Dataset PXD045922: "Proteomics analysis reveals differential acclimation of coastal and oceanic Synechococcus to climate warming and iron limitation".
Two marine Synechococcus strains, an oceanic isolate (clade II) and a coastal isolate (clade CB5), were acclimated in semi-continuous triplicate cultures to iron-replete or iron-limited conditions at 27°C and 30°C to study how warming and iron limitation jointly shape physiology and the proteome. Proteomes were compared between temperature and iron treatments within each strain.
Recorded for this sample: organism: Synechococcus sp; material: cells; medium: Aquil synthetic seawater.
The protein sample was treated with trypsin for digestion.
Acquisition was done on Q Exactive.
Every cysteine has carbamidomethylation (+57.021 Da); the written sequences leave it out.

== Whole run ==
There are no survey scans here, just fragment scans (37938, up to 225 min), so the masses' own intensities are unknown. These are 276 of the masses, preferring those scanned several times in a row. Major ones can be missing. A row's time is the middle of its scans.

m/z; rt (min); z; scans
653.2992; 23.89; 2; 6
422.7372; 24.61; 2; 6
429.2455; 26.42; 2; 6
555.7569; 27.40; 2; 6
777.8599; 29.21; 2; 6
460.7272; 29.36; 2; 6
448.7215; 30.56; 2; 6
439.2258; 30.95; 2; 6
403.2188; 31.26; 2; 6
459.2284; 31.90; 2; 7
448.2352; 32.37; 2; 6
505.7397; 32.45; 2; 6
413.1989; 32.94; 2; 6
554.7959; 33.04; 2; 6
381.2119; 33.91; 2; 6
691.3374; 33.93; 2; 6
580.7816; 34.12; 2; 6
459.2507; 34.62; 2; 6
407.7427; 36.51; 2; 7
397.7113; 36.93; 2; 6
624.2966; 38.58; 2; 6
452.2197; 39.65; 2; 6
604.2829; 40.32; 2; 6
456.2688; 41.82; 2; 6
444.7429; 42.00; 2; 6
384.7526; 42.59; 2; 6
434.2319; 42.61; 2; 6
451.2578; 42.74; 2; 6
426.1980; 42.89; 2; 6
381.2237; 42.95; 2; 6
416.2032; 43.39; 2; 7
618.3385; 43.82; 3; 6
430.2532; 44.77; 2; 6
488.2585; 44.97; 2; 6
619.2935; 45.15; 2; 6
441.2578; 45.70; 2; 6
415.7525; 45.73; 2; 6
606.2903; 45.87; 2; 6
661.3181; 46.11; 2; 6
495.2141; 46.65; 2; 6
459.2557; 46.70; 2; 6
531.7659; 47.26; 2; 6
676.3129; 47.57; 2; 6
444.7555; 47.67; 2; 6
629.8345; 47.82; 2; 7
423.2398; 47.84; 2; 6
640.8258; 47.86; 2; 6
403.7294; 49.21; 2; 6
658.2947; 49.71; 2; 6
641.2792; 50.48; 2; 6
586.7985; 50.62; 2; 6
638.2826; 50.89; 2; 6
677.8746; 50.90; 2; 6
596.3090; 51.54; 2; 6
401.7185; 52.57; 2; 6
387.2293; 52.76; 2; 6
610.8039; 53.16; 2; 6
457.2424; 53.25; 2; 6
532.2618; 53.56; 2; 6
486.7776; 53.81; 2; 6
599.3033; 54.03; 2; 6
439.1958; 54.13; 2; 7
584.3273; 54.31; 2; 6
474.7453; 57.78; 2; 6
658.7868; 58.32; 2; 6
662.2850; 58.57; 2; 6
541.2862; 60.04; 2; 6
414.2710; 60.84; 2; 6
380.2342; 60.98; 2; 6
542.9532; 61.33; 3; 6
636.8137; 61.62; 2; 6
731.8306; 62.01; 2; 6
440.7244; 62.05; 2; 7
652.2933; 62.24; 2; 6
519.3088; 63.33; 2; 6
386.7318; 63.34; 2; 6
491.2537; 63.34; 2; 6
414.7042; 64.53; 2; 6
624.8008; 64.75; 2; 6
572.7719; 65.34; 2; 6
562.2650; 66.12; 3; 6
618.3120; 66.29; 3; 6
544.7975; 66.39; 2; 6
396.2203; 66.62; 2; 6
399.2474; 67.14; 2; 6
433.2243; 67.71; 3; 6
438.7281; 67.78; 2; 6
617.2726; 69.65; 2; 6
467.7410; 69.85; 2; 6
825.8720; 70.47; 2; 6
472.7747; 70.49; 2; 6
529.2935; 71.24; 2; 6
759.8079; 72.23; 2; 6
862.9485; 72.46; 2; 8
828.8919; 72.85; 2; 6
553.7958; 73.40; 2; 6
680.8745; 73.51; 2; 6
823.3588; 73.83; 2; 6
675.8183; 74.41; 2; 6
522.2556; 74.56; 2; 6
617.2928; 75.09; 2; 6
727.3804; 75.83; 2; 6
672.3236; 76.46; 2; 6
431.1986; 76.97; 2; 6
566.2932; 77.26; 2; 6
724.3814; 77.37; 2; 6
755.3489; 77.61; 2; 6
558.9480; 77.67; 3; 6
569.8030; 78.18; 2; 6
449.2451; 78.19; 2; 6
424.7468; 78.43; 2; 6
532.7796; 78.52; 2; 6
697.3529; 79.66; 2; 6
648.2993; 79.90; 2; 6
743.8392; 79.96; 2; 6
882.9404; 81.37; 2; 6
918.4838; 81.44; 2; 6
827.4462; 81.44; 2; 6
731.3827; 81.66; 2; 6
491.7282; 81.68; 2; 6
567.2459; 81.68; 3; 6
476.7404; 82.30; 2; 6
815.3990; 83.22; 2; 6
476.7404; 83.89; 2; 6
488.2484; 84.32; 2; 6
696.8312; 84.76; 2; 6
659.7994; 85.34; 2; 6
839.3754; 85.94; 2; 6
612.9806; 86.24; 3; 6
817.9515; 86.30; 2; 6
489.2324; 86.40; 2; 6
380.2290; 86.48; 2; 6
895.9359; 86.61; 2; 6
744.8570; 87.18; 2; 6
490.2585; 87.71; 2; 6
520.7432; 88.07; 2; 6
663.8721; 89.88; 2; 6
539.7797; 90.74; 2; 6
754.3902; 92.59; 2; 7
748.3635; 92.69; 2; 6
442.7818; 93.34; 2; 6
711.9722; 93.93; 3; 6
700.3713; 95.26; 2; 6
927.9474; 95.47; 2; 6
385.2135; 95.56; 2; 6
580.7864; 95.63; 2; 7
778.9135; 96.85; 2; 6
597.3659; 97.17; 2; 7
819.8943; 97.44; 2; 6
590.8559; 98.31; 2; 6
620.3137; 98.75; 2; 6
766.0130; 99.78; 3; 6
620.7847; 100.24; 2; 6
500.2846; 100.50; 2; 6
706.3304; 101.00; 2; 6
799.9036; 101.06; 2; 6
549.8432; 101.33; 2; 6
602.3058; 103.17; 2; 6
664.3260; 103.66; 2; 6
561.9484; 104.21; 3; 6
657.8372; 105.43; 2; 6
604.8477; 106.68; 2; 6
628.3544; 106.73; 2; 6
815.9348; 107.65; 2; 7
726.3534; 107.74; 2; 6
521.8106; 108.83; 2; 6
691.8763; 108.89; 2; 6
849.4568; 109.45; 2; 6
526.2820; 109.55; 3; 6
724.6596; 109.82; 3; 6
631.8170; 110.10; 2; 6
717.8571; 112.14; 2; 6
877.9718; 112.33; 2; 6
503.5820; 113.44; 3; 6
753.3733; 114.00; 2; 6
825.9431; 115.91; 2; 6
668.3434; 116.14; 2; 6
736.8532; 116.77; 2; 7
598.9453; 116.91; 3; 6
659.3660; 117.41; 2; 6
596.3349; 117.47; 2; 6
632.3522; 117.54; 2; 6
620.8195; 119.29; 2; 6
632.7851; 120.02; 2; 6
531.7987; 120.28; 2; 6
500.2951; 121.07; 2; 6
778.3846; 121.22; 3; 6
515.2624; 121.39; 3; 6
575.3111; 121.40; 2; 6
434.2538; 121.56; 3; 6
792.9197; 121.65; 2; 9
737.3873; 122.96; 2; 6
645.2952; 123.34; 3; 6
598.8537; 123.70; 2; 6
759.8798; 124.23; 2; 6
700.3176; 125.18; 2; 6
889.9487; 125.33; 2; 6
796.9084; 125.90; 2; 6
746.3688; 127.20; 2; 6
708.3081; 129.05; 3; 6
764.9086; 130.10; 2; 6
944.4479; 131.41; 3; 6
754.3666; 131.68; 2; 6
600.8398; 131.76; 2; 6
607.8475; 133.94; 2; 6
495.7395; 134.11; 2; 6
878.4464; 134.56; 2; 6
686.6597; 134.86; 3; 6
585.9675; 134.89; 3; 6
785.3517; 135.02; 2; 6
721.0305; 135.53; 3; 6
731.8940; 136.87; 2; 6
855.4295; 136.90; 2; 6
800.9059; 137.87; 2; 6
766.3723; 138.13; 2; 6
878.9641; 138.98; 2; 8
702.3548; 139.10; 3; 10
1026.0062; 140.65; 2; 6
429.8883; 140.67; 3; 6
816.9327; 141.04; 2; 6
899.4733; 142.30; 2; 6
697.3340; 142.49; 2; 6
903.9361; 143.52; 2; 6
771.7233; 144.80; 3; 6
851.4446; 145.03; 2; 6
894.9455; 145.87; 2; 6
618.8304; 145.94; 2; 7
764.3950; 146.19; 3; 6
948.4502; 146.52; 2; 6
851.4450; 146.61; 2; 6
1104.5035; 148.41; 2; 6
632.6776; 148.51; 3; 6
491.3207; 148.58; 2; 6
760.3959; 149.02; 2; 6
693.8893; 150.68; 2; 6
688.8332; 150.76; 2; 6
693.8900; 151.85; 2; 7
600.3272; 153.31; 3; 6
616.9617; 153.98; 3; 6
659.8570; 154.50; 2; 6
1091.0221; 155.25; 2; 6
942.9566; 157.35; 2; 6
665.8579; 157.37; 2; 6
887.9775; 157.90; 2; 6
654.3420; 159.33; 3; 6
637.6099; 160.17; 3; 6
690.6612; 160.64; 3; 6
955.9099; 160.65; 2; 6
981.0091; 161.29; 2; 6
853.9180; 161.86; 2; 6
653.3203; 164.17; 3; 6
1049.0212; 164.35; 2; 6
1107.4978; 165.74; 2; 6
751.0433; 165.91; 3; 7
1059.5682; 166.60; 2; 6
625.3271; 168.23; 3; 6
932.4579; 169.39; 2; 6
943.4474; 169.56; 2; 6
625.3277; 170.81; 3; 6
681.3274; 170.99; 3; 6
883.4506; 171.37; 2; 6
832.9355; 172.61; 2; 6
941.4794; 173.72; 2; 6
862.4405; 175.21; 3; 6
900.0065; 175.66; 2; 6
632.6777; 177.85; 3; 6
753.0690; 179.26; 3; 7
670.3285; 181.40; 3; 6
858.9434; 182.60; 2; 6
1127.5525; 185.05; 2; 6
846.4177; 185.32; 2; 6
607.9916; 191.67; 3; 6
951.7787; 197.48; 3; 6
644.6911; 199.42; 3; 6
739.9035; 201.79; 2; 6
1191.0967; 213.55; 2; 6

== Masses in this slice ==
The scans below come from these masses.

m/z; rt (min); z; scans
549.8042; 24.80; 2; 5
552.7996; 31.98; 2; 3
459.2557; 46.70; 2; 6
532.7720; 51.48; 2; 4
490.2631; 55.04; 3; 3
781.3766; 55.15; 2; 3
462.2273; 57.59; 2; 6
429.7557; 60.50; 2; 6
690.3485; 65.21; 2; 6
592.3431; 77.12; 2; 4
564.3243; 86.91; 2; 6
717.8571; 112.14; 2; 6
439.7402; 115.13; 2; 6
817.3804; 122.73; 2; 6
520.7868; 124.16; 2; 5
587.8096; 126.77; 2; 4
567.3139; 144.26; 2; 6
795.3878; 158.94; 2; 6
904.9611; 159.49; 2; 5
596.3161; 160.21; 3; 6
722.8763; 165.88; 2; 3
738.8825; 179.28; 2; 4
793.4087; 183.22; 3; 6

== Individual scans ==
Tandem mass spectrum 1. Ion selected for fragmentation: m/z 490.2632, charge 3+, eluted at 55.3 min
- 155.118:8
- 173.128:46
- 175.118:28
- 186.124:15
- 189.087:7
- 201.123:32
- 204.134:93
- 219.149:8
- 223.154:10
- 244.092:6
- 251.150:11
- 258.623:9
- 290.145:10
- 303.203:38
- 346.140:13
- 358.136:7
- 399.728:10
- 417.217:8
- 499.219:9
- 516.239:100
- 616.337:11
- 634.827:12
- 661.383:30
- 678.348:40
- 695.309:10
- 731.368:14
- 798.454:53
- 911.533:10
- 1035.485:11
Fragment ions: 204.134 y2 +GK, 303.203 y3 +V, 661.383 y7, 798.454 y8 +H, 399.728 y8²⁺, 911.533 y9 +L, 634.827 y13²⁺, 678.348 y14²⁺ +S, 201.123 b2 +LS, 186.124 y2-H2O, 173.128 a2, 223.154 internal-LH-CO, 244.092 internal-DQ, 251.150 internal-LH, 358.136 internal-GGDQ
ID: LSGGDQLHTGTVVGK
Confidence: 99%

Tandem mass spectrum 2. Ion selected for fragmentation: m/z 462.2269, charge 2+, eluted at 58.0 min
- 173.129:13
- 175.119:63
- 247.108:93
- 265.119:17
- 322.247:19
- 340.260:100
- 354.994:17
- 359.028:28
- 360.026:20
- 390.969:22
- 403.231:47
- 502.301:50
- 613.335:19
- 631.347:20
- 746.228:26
Fragment ions: 175.119 y1 +R, 403.231 y3 +LD, 502.301 y4 +V, 631.347 y5 +E, 613.335 y5-H2O, 265.119 a2
ID: EYEVLDR
Confidence: 90%

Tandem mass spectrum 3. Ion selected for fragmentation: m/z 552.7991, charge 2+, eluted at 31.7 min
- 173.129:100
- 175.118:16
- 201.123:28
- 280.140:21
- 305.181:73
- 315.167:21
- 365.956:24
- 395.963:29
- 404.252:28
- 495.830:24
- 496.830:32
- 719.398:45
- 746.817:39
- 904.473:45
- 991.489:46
Fragment ions: 305.181 y3 +ASK, 404.252 y4 +V, 719.398 y7 +SEV, 904.473 y9 +NA, 201.123 b2 +IS, 315.167 b3 +N, 173.129 a2
ID: ISNASEVVASK
Confidence: 99%

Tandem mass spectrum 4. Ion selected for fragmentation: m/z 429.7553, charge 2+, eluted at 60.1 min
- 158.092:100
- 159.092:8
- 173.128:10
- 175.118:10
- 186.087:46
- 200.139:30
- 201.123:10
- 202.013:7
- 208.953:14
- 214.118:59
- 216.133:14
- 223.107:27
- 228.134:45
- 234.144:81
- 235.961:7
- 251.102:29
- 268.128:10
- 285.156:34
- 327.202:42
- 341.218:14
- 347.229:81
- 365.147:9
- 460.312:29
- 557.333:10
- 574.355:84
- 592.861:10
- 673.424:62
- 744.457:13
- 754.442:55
Fragment ions: 234.144 y2 +SK, 347.229 y3 +L, 460.312 y4 +I, 574.355 y5 +N, 673.424 y6 +V, 744.457 y7 +A, 186.087 b2 +NA, 285.156 b3 +V, 216.133 y2-H2O, 557.333 y5-NH3, 268.128 b3-NH3, 158.092 a2, 173.128 internal-LS-CO, 200.139 internal-NI-CO, 201.123 internal-LS, 214.118 internal-VN, 228.134 internal-NI, 327.202 internal-VNI, 341.218 internal-NIL
ID: NAVNILSK
Confidence: 50%
Lower-ranked matches: NAVNLLSK (50%)
These differ only by I and L, which have the same mass.

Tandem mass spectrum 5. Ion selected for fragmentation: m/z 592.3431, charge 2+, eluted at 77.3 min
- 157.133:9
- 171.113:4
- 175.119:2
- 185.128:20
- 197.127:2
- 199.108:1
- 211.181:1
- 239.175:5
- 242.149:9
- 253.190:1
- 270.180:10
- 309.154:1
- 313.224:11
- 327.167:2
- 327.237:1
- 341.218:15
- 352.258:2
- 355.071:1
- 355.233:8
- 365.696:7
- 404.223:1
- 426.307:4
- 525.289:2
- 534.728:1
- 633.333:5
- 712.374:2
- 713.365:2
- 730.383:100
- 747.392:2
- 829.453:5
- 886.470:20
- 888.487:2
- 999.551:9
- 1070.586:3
Fragment ions: 175.119 y1 +R, 404.223 y4 +SAA, 633.333 y6 +TQ, 730.383 y7 +P, 365.696 y7²⁺, 829.453 y8 +V, 886.470 y9 +G, 999.551 y10 +L, 1070.586 y11 +A, 185.128 b2 +IA, 355.233 b4 +LG, 712.374 y7-H2O, 713.365 y7-NH3, 157.133 a2, 327.237 a4, 171.113 internal-LG, 197.127 internal-VP, 199.108 internal-PT, 242.149 internal-ALG, 270.180 internal-LGV, 309.154 internal-PTQ-H2O, 327.167 internal-PTQ, 341.218 internal-ALGV
ID: IALGVPTQSAAR
Confidence: 99%

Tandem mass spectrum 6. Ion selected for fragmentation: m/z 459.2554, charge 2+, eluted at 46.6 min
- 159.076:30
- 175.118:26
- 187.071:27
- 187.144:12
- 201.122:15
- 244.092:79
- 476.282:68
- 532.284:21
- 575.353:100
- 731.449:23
Fragment ions: 175.118 y1 +R, 476.282 y4 +TIS, 575.353 y5 +V, 187.071 b2 +DA, 244.092 b3 +G, 159.076 a2, 201.122 internal-VT
ID: DAGVVTISR
Confidence: 99%

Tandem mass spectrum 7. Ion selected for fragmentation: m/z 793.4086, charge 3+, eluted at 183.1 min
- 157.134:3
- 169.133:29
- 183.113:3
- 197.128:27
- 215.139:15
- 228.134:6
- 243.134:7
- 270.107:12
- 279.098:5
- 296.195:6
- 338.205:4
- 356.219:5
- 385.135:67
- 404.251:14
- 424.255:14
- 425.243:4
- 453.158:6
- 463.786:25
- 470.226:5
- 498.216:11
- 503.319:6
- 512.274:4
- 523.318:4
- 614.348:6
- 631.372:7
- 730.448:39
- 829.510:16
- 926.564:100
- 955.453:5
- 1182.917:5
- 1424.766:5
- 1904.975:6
Fragment ions: 404.251 y4, 503.319 y5 +V, 631.372 y6 +Q, 730.448 y7 +V, 829.510 y8 +V, 926.564 y9 +P, 463.786 y9²⁺, 243.134 b2 +EL, 356.219 b3 +L, 955.453 b8, 614.348 y6-NH3, 338.205 b3-H2O, 425.243 b4-H2O, 512.274 b5-H2O, 215.139 a2, 169.133 internal-PV-CO, 197.128 internal-PV, 228.134 internal-VQ, 270.107 internal-PGD, 279.098 internal-YD, 296.195 internal-PVV, 385.135 internal-PGDD, 424.255 internal-PVVQ, 453.158 internal-SSYD, 498.216 internal-PGDDI
ID: ELLSSYDFPGDDIPVVQVSGLK
Confidence: 90%

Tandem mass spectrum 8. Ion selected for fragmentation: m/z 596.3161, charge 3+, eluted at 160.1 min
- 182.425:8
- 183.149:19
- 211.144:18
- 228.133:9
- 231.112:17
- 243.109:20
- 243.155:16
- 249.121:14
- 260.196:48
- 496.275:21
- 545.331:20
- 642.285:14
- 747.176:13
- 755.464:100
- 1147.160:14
Fragment ions: 260.196 y2 +LK, 545.331 y5 +VAD, 755.464 y7 +PL, 243.109 b2 +NQ, 642.285 b7, 183.149 internal-PL-CO, 211.144 internal-PL, 228.133 internal-IN, 496.275 internal-PLVAD
ID: NQGGLGDINYPLVADLK
Confidence: 90%

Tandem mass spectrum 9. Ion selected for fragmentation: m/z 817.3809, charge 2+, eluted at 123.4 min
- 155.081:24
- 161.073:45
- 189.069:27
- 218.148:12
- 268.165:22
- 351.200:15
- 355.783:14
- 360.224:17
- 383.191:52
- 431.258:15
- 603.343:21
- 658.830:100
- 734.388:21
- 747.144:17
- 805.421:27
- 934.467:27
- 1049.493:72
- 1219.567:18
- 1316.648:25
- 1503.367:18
Fragment ions: 218.148 y2 +AK, 360.224 y4 +AA, 431.258 y5 +A, 603.343 y7 +TA, 734.388 y8 +M, 805.421 y9 +A, 934.467 y10 +E, 1049.493 y11 +D, 1316.648 y14 +PGI, 658.830 y14²⁺, 189.069 b2 +GM, 161.073 a2, 155.081 internal-PG, 268.165 internal-PGI, 383.191 internal-PGID
ID: GMEPGIDEAMTAAAAAK
Confidence: 99%

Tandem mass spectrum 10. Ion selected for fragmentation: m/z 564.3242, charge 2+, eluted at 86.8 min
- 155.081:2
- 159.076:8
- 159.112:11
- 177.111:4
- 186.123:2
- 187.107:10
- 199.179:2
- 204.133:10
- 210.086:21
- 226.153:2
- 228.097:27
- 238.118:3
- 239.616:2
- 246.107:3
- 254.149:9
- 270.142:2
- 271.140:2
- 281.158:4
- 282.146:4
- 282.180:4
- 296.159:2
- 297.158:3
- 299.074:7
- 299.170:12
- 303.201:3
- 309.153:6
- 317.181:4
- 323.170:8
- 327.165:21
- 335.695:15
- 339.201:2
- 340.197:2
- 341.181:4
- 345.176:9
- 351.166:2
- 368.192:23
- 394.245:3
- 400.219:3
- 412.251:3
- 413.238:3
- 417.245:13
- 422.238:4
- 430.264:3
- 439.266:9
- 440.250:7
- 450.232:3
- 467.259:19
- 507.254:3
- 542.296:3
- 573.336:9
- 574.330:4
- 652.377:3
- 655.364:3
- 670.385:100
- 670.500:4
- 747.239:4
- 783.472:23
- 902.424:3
Fragment ions: 204.133 y2 +GK, 303.201 y3 +V, 417.245 y4 +N, 573.336 y6 +GV, 670.385 y7 +P, 335.695 y7²⁺, 783.472 y8 +L, 159.076 b2 +GT, 246.107 b3 +S, 345.176 b4 +V, 186.123 y2-H2O, 187.107 y2-NH3, 400.219 y4-NH3, 228.097 b3-H2O, 327.165 b4-H2O, 440.250 b5-H2O, 317.181 a4, 155.081 internal-PG, 254.149 internal-PGV, 271.140 internal-GVN, 368.192 internal-PGVN, 467.259 internal-PGVNV
ID: GTSVLPGVNVGK
Confidence: 99%

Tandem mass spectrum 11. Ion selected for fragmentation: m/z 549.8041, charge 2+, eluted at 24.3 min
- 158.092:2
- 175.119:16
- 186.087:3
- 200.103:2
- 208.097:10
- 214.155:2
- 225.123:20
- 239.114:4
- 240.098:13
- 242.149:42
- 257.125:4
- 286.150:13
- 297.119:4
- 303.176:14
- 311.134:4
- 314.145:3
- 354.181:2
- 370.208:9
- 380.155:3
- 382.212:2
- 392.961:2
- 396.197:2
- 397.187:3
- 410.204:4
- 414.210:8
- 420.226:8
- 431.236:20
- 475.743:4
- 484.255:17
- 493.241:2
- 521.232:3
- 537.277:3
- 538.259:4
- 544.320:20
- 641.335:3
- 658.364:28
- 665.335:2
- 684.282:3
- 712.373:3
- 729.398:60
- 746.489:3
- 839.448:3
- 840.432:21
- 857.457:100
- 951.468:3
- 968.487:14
Fragment ions: 175.119 y1 +R, 303.176 y2 +Q, 431.236 y3 +Q, 544.320 y4 +L, 658.364 y5 +N, 729.398 y6 +A, 857.457 y7 +Q, 242.149 b2 +LQ, 370.208 b3 +Q, 158.092 y1-NH3, 286.150 y2-NH3, 414.210 y3-NH3, 641.335 y5-NH3, 712.373 y6-NH3, 840.432 y7-NH3, 968.487 y8-NH3, 225.123 b2-NH3, 537.277 b5-H2O, 538.259 b5-NH3, 214.155 a2, 186.087 internal-AN, 200.103 internal-QA, 257.125 internal-QQ, 314.145 internal-QAN
ID: LQQANLQQR
Confidence: 99%

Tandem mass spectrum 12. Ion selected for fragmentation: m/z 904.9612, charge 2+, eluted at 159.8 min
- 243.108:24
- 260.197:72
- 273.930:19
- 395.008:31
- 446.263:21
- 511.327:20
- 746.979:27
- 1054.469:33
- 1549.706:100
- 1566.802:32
Fragment ions: 260.197 y2 +LK, 446.263 y4 +AD, 1566.802 y15, 243.108 b2 +NQ, 1054.469 b10, 1549.706 b15
ID: NQGGLGDINYPLVADLK + a sodium ion in place of a proton (+21.982 Da) (site open)
Confidence: 40%

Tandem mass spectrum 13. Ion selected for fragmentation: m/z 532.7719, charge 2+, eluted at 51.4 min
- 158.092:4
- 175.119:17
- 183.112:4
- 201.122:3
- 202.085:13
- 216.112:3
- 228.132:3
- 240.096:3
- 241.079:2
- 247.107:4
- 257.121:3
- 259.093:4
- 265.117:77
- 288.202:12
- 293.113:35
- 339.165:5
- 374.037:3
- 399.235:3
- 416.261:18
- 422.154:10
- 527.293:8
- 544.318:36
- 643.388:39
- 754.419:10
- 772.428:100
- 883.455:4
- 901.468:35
Fragment ions: 175.119 y1 +R, 288.202 y2 +L, 416.261 y3 +Q, 544.318 y4 +Q, 643.388 y5 +V, 772.428 y6 +E, 901.468 y7 +E, 293.113 b2 +YE, 422.154 b3 +E, 158.092 y1-NH3, 399.235 y3-NH3, 527.293 y4-NH3, 754.419 y6-H2O, 883.455 y7-H2O, 265.117 a2, 228.132 internal-VQ, 241.079 internal-EE-H2O, 257.121 internal-QQ, 259.093 internal-EE
ID: YEEVQQLR
Confidence: 99%

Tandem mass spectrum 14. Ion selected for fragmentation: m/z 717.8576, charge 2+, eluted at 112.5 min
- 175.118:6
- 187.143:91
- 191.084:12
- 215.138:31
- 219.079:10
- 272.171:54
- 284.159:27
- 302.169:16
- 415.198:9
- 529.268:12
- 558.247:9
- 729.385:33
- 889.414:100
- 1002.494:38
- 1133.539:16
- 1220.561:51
Fragment ions: 175.118 y1 +R, 272.171 y2 +P, 529.268 y4 +QE, 729.385 y6 +SI, 889.414 y7 +C, 1002.494 y8 +I, 1133.539 y9 +M, 1220.561 y10 +S, 215.138 b2 +TL, 302.169 b3 +S, 284.159 b3-H2O, 415.198 b4-H2O, 187.143 a2, 191.084 internal-SM-CO, 219.079 internal-SM
ID: TLSMICSIQEPR
Confidence: 99%

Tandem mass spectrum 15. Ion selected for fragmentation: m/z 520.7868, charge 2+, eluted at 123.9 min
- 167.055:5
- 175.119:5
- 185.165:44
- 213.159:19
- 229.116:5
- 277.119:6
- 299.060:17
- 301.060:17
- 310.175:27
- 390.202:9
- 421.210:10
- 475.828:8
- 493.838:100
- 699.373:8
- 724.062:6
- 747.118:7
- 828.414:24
Fragment ions: none made
ID: not identified

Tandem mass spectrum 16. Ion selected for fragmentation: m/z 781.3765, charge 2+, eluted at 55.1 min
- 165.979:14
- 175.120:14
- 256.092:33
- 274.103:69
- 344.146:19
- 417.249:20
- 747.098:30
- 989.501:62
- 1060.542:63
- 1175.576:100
Fragment ions: 175.120 y1 +R, 417.249 y3 +LE, 989.501 y8, 1060.542 y9 +A, 1175.576 y10 +D, 274.103 b3 +ASD, 256.092 b3-H2O, 344.146 internal-DLD
ID: ASDLDASTQQQLER
Confidence: 90%

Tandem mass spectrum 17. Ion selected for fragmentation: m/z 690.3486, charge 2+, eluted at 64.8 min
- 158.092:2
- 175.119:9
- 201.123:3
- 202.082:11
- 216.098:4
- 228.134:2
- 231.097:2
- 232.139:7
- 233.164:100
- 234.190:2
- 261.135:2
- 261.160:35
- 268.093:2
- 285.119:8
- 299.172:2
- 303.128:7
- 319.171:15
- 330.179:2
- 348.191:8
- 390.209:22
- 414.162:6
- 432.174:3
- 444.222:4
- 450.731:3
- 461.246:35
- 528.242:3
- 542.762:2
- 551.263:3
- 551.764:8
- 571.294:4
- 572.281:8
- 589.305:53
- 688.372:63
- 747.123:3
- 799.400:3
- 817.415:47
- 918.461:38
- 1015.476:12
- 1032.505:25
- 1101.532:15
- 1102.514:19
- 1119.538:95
Fragment ions: 175.119 y1 +R, 232.139 y2 +G, 319.171 y3 +S, 390.209 y4 +A, 461.246 y5 +A, 589.305 y6 +Q, 688.372 y7 +V, 817.415 y8 +E, 918.461 y9 +T, 1032.505 y10 +N, 1119.538 y11 +S, 261.160 b2 +FL, 348.191 b3 +S, 158.092 y1-NH3, 571.294 y6-H2O, 572.281 y6-NH3, 799.400 y8-H2O, 450.731 y9-H2O²⁺, 1015.476 y10-NH3, 1101.532 y11-H2O, 1102.514 y11-NH3, 551.263 y11-H2O²⁺, 551.764 y11-NH3²⁺, 330.179 b3-H2O, 444.222 b4-H2O, 233.164 a2, 201.123 internal-LS, 202.082 internal-SN, 216.098 internal-NT, 228.134 internal-VQ, 231.097 internal-TE, 285.119 internal-SNT-H2O, 299.172 internal-VQA, 303.128 internal-SNT, 432.174 internal-SNTE
ID: FLSNTEVQAASGR
Confidence: 99%

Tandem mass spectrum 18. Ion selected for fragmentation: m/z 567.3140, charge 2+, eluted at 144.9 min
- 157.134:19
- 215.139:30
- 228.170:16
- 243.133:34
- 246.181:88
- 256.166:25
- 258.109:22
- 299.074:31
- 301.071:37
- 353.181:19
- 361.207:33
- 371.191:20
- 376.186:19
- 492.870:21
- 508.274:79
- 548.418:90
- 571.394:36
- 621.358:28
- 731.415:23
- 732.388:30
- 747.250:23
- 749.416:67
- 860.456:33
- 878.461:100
Fragment ions: 246.181 y2 +VK, 361.207 y3 +D, 508.274 y4 +F, 621.358 y5 +L, 749.416 y6 +Q, 878.461 y7 +E, 256.166 b3 +AAI, 731.415 y6-H2O, 732.388 y6-NH3, 860.456 y7-H2O, 228.170 a3, 215.139 internal-IE-CO, 243.133 internal-IE, 258.109 internal-EQ, 353.181 internal-IEQ-H2O, 371.191 internal-IEQ, 376.186 internal-LFD
ID: AAIEQLFDVK
Confidence: 99%

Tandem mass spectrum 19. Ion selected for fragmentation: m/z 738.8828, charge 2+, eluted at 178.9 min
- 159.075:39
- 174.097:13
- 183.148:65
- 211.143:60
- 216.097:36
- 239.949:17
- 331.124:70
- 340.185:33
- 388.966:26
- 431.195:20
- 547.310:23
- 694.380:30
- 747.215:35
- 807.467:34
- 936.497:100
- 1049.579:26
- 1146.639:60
Fragment ions: 547.310 y5, 694.380 y6 +F, 807.467 y7 +L, 936.497 y8 +E, 1049.579 y9 +L, 1146.639 y10 +P, 159.075 b2 +TG, 216.097 b3 +G, 331.124 b4 +D, 183.148 internal-PL-CO, 211.143 internal-PL, 340.185 internal-PLE
ID: TGGDPLELFETAVK
Confidence: 65%
Lower-ranked matches: TGGDPIELFETAVK (35%)
These differ only by I and L, which have the same mass.

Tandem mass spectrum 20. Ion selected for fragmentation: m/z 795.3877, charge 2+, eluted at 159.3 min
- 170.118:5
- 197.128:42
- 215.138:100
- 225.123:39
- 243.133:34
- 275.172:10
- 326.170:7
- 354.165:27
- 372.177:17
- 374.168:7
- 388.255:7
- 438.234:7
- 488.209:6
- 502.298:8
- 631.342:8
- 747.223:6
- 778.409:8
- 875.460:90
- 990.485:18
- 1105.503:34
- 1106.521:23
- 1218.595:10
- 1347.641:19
Fragment ions: 275.172 y3 +GAK, 388.255 y4 +L, 502.298 y5 +N, 631.342 y6 +E, 778.409 y7 +F, 875.460 y8 +P, 438.234 y8²⁺, 990.485 y9 +D, 1105.503 y10 +D, 1218.595 y11 +L, 1347.641 y12 +E, 243.133 b2 +EI, 372.177 b3 +E, 225.123 b2-H2O, 354.165 b3-H2O, 215.138 a2, 374.168 internal-PFE, 488.209 internal-PFEN
ID: EIELDDPFENLGAK
Confidence: 99%

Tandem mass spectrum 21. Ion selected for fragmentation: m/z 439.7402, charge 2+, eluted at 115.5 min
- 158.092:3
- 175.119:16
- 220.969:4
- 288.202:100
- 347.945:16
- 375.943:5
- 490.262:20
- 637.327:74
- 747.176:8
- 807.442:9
Fragment ions: 175.119 y1 +R, 288.202 y2 +L, 490.262 y4 +SD, 637.327 y5 +F, 807.442 y7 +GI, 158.092 y1-NH3
ID: AGIFSDLR
Confidence: 99%

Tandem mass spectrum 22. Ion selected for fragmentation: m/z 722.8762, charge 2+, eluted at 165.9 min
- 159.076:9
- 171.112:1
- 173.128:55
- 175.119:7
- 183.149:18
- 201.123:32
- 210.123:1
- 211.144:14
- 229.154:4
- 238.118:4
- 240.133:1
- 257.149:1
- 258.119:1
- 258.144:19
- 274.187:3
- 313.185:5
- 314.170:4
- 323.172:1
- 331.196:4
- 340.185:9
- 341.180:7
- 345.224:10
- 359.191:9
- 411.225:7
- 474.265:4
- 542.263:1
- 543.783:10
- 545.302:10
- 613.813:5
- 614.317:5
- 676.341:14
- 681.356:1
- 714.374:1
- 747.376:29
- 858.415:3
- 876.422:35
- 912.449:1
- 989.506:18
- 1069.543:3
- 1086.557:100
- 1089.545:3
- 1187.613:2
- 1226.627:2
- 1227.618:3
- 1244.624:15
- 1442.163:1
Fragment ions: 175.119 y1 +R, 274.187 y2 +V, 345.224 y3 +A, 474.265 y4 +E, 545.302 y5 +A, 676.341 y6 +M, 747.376 y7 +A, 876.422 y8 +E, 989.506 y9 +L, 1086.557 y10 +P, 543.783 y10²⁺, 1187.613 y11 +T, 1244.624 y12 +G, 201.123 b2 +SL, 258.144 b3 +G, 359.191 b4 +T, 858.415 y8-H2O, 1226.627 y12-H2O, 613.813 y12-H2O²⁺, 240.133 b3-H2O, 341.180 b4-H2O, 173.128 a2, 331.196 a4, 159.076 internal-GT, 171.112 internal-LG, 183.149 internal-PL-CO, 211.144 internal-PL, 314.170 internal-LEA, 340.185 internal-PLE, 411.225 internal-PLEA, 542.263 internal-PLEAM, 614.317 y12-H2O²⁺+i
ID: SLGTPLEAMAEAVR
Confidence: 99%

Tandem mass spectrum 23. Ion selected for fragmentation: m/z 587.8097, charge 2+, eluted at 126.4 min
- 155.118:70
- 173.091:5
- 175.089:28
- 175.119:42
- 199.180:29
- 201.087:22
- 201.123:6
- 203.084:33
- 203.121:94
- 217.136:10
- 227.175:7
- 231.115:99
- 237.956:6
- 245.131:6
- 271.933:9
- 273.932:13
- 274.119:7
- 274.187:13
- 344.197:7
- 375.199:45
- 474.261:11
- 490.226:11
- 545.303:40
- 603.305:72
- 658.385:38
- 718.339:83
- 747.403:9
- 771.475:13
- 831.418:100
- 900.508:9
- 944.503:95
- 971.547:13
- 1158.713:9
Fragment ions: 175.119 y1 +R, 375.199 y3 +AE, 490.226 y4 +D, 603.305 y5 +L, 718.339 y6 +D, 831.418 y7 +I, 944.503 y8 +I, 231.115 b2 +VM, 344.197 b3 +I, 203.121 a2, 173.091 internal-AE-CO, 199.180 internal-II-CO, 201.087 internal-AE, 217.136 internal-MI-CO, 227.175 internal-II, 245.131 internal-MI
ID: VMIIDLDAER
Confidence: 99%

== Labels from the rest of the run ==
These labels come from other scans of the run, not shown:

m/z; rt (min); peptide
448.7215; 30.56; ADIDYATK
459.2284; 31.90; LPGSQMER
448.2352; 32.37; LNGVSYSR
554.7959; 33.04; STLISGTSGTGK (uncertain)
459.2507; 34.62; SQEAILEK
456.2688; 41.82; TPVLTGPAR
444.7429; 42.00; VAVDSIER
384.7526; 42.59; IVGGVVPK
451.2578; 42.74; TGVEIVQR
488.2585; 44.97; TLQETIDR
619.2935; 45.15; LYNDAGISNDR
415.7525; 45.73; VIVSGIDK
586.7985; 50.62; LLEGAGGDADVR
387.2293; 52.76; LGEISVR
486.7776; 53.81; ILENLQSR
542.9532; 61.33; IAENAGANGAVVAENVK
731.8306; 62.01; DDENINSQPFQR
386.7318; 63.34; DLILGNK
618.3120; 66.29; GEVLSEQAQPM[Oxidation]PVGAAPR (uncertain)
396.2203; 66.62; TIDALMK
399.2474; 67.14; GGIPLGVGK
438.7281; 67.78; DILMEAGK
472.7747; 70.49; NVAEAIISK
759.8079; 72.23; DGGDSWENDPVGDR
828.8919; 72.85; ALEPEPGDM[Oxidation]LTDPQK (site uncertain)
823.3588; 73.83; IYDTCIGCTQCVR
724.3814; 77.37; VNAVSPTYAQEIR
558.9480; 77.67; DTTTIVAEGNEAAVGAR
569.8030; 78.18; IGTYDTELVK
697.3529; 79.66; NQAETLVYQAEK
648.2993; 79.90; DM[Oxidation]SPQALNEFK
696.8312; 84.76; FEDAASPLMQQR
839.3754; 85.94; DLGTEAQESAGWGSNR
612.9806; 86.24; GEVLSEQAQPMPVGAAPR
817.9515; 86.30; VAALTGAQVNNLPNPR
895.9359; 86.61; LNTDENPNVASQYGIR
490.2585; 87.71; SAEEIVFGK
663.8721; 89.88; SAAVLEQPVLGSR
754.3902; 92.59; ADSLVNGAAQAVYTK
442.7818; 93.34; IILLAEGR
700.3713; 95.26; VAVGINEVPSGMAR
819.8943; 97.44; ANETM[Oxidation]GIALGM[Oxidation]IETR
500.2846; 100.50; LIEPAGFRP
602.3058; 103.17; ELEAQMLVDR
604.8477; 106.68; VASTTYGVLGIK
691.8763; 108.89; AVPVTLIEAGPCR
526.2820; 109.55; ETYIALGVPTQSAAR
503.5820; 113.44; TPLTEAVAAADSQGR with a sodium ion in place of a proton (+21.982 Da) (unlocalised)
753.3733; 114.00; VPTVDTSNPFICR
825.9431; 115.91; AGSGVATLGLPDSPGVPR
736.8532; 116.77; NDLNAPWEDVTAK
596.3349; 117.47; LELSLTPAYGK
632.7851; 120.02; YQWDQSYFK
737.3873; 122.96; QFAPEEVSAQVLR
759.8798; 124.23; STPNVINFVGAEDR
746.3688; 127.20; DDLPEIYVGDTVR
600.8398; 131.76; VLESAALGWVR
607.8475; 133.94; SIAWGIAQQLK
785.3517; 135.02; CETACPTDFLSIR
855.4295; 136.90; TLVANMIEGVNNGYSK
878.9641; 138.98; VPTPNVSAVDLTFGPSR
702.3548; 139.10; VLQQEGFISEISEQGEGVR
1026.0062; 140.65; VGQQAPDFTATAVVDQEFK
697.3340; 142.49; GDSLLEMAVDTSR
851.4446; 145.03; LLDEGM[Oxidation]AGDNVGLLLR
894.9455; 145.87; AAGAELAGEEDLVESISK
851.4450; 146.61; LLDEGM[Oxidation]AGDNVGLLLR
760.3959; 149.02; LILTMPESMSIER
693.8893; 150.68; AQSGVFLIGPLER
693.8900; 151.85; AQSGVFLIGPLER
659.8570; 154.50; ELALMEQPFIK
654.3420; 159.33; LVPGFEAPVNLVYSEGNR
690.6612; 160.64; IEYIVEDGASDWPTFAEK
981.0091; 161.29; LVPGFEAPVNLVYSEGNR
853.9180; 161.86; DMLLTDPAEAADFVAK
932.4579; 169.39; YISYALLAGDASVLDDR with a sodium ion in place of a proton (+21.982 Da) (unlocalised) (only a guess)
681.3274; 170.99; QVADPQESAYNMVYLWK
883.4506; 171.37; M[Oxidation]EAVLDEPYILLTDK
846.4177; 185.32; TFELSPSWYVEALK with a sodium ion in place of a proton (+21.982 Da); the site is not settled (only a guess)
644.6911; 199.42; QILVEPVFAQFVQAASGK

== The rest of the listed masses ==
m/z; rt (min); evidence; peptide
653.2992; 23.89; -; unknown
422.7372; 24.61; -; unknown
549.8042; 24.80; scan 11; LQQANLQQR
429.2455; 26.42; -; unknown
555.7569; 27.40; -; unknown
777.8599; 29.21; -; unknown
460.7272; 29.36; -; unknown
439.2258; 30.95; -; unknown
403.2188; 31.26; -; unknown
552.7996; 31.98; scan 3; ISNASEVVASK
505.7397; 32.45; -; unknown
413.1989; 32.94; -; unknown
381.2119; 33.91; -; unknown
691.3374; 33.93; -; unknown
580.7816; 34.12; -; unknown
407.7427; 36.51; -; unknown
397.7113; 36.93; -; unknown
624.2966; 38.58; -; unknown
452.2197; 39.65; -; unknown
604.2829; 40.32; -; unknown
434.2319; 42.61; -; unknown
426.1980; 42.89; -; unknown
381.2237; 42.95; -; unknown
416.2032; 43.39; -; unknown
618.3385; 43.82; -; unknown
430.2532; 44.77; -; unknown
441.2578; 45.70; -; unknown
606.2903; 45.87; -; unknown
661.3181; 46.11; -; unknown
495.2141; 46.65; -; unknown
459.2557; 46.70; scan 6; DAGVVTISR
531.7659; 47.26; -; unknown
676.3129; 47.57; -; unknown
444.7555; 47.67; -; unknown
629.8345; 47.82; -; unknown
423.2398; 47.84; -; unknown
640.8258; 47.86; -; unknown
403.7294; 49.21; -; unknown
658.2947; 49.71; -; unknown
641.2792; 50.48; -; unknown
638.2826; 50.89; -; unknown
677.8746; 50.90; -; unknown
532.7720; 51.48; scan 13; YEEVQQLR
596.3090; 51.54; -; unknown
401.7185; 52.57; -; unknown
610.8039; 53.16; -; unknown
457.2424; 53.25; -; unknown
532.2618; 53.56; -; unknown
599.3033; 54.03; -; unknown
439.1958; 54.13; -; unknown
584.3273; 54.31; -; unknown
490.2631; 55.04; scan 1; LSGGDQLHTGTVVGK
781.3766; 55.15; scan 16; ASDLDASTQQQLER
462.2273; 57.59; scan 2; EYEVLDR
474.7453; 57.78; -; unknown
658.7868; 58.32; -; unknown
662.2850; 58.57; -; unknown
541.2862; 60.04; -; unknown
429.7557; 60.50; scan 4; NAVNILSK (I or L uncertain)
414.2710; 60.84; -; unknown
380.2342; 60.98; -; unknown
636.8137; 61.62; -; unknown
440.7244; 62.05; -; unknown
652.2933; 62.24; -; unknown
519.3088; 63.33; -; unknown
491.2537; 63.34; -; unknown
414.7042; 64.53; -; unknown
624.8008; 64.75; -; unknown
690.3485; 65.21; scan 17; FLSNTEVQAASGR
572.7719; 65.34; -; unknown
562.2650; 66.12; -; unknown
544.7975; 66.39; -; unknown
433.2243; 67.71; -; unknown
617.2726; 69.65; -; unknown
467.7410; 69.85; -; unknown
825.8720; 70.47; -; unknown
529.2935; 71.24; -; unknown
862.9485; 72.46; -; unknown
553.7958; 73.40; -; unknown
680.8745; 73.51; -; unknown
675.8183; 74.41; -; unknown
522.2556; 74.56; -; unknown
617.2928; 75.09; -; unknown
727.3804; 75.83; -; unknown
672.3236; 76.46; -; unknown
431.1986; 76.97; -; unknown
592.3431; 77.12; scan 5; IALGVPTQSAAR
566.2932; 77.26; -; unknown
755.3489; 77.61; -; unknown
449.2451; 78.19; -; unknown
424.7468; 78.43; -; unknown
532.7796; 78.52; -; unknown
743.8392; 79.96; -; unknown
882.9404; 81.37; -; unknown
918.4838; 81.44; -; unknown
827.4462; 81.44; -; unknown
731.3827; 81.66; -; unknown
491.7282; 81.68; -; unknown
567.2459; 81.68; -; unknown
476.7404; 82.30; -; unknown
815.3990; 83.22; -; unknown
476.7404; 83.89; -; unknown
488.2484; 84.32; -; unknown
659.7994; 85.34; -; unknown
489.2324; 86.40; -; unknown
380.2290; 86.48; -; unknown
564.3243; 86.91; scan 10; GTSVLPGVNVGK
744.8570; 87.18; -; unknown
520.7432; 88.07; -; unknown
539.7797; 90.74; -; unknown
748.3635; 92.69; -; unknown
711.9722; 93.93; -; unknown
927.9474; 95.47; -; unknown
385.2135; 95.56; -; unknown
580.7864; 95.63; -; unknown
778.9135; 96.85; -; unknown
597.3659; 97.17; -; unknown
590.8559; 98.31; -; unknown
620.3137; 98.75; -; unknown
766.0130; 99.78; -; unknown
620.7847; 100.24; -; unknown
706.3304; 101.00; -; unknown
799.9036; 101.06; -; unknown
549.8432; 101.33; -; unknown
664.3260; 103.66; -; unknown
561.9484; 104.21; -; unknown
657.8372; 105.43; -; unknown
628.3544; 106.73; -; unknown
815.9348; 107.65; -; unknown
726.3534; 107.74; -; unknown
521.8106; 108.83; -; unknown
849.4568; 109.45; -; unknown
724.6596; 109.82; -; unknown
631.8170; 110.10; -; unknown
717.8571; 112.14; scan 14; TLSMICSIQEPR
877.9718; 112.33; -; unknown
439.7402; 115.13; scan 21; AGIFSDLR
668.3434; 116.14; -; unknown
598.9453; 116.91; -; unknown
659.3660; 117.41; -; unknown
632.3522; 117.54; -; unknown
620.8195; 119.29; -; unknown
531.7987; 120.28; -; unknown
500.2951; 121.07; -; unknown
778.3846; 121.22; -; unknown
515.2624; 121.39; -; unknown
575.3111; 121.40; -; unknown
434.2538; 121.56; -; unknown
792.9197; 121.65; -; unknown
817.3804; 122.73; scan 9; GMEPGIDEAMTAAAAAK
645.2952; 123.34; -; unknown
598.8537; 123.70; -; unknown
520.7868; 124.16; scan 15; unknown
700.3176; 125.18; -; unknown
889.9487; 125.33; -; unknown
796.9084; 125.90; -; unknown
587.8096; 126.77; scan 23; VMIIDLDAER
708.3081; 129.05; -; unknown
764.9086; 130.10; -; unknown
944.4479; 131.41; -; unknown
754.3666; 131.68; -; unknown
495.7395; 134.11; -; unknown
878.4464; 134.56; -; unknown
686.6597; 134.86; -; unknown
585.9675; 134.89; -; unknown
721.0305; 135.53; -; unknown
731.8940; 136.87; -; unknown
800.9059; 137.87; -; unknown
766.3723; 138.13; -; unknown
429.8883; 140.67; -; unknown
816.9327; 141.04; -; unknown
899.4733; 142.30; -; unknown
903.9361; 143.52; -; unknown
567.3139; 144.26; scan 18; AAIEQLFDVK
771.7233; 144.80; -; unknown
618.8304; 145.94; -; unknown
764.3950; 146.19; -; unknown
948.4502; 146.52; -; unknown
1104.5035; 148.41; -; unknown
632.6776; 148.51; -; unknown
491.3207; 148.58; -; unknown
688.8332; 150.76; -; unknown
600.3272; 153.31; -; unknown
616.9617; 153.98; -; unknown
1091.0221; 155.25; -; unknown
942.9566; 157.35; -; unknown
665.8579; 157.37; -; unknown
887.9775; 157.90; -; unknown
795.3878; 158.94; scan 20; EIELDDPFENLGAK
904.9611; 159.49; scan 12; NQGGLGDINYPLVADLK with a sodium ion in place of a proton (+21.982 Da) (unlocalised) (only a guess)
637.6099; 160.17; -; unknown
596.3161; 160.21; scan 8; NQGGLGDINYPLVADLK
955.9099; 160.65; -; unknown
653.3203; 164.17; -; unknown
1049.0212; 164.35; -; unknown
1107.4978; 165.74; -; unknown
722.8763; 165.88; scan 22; SLGTPLEAMAEAVR
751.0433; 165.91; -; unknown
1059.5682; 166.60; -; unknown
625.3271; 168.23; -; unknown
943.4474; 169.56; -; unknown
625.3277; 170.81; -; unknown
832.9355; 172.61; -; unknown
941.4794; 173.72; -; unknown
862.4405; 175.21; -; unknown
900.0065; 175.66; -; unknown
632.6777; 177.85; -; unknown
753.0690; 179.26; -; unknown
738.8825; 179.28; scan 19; TGGDPLELFETAVK (I or L uncertain)
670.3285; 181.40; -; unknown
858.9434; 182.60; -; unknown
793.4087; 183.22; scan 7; ELLSSYDFPGDDIPVVQVSGLK
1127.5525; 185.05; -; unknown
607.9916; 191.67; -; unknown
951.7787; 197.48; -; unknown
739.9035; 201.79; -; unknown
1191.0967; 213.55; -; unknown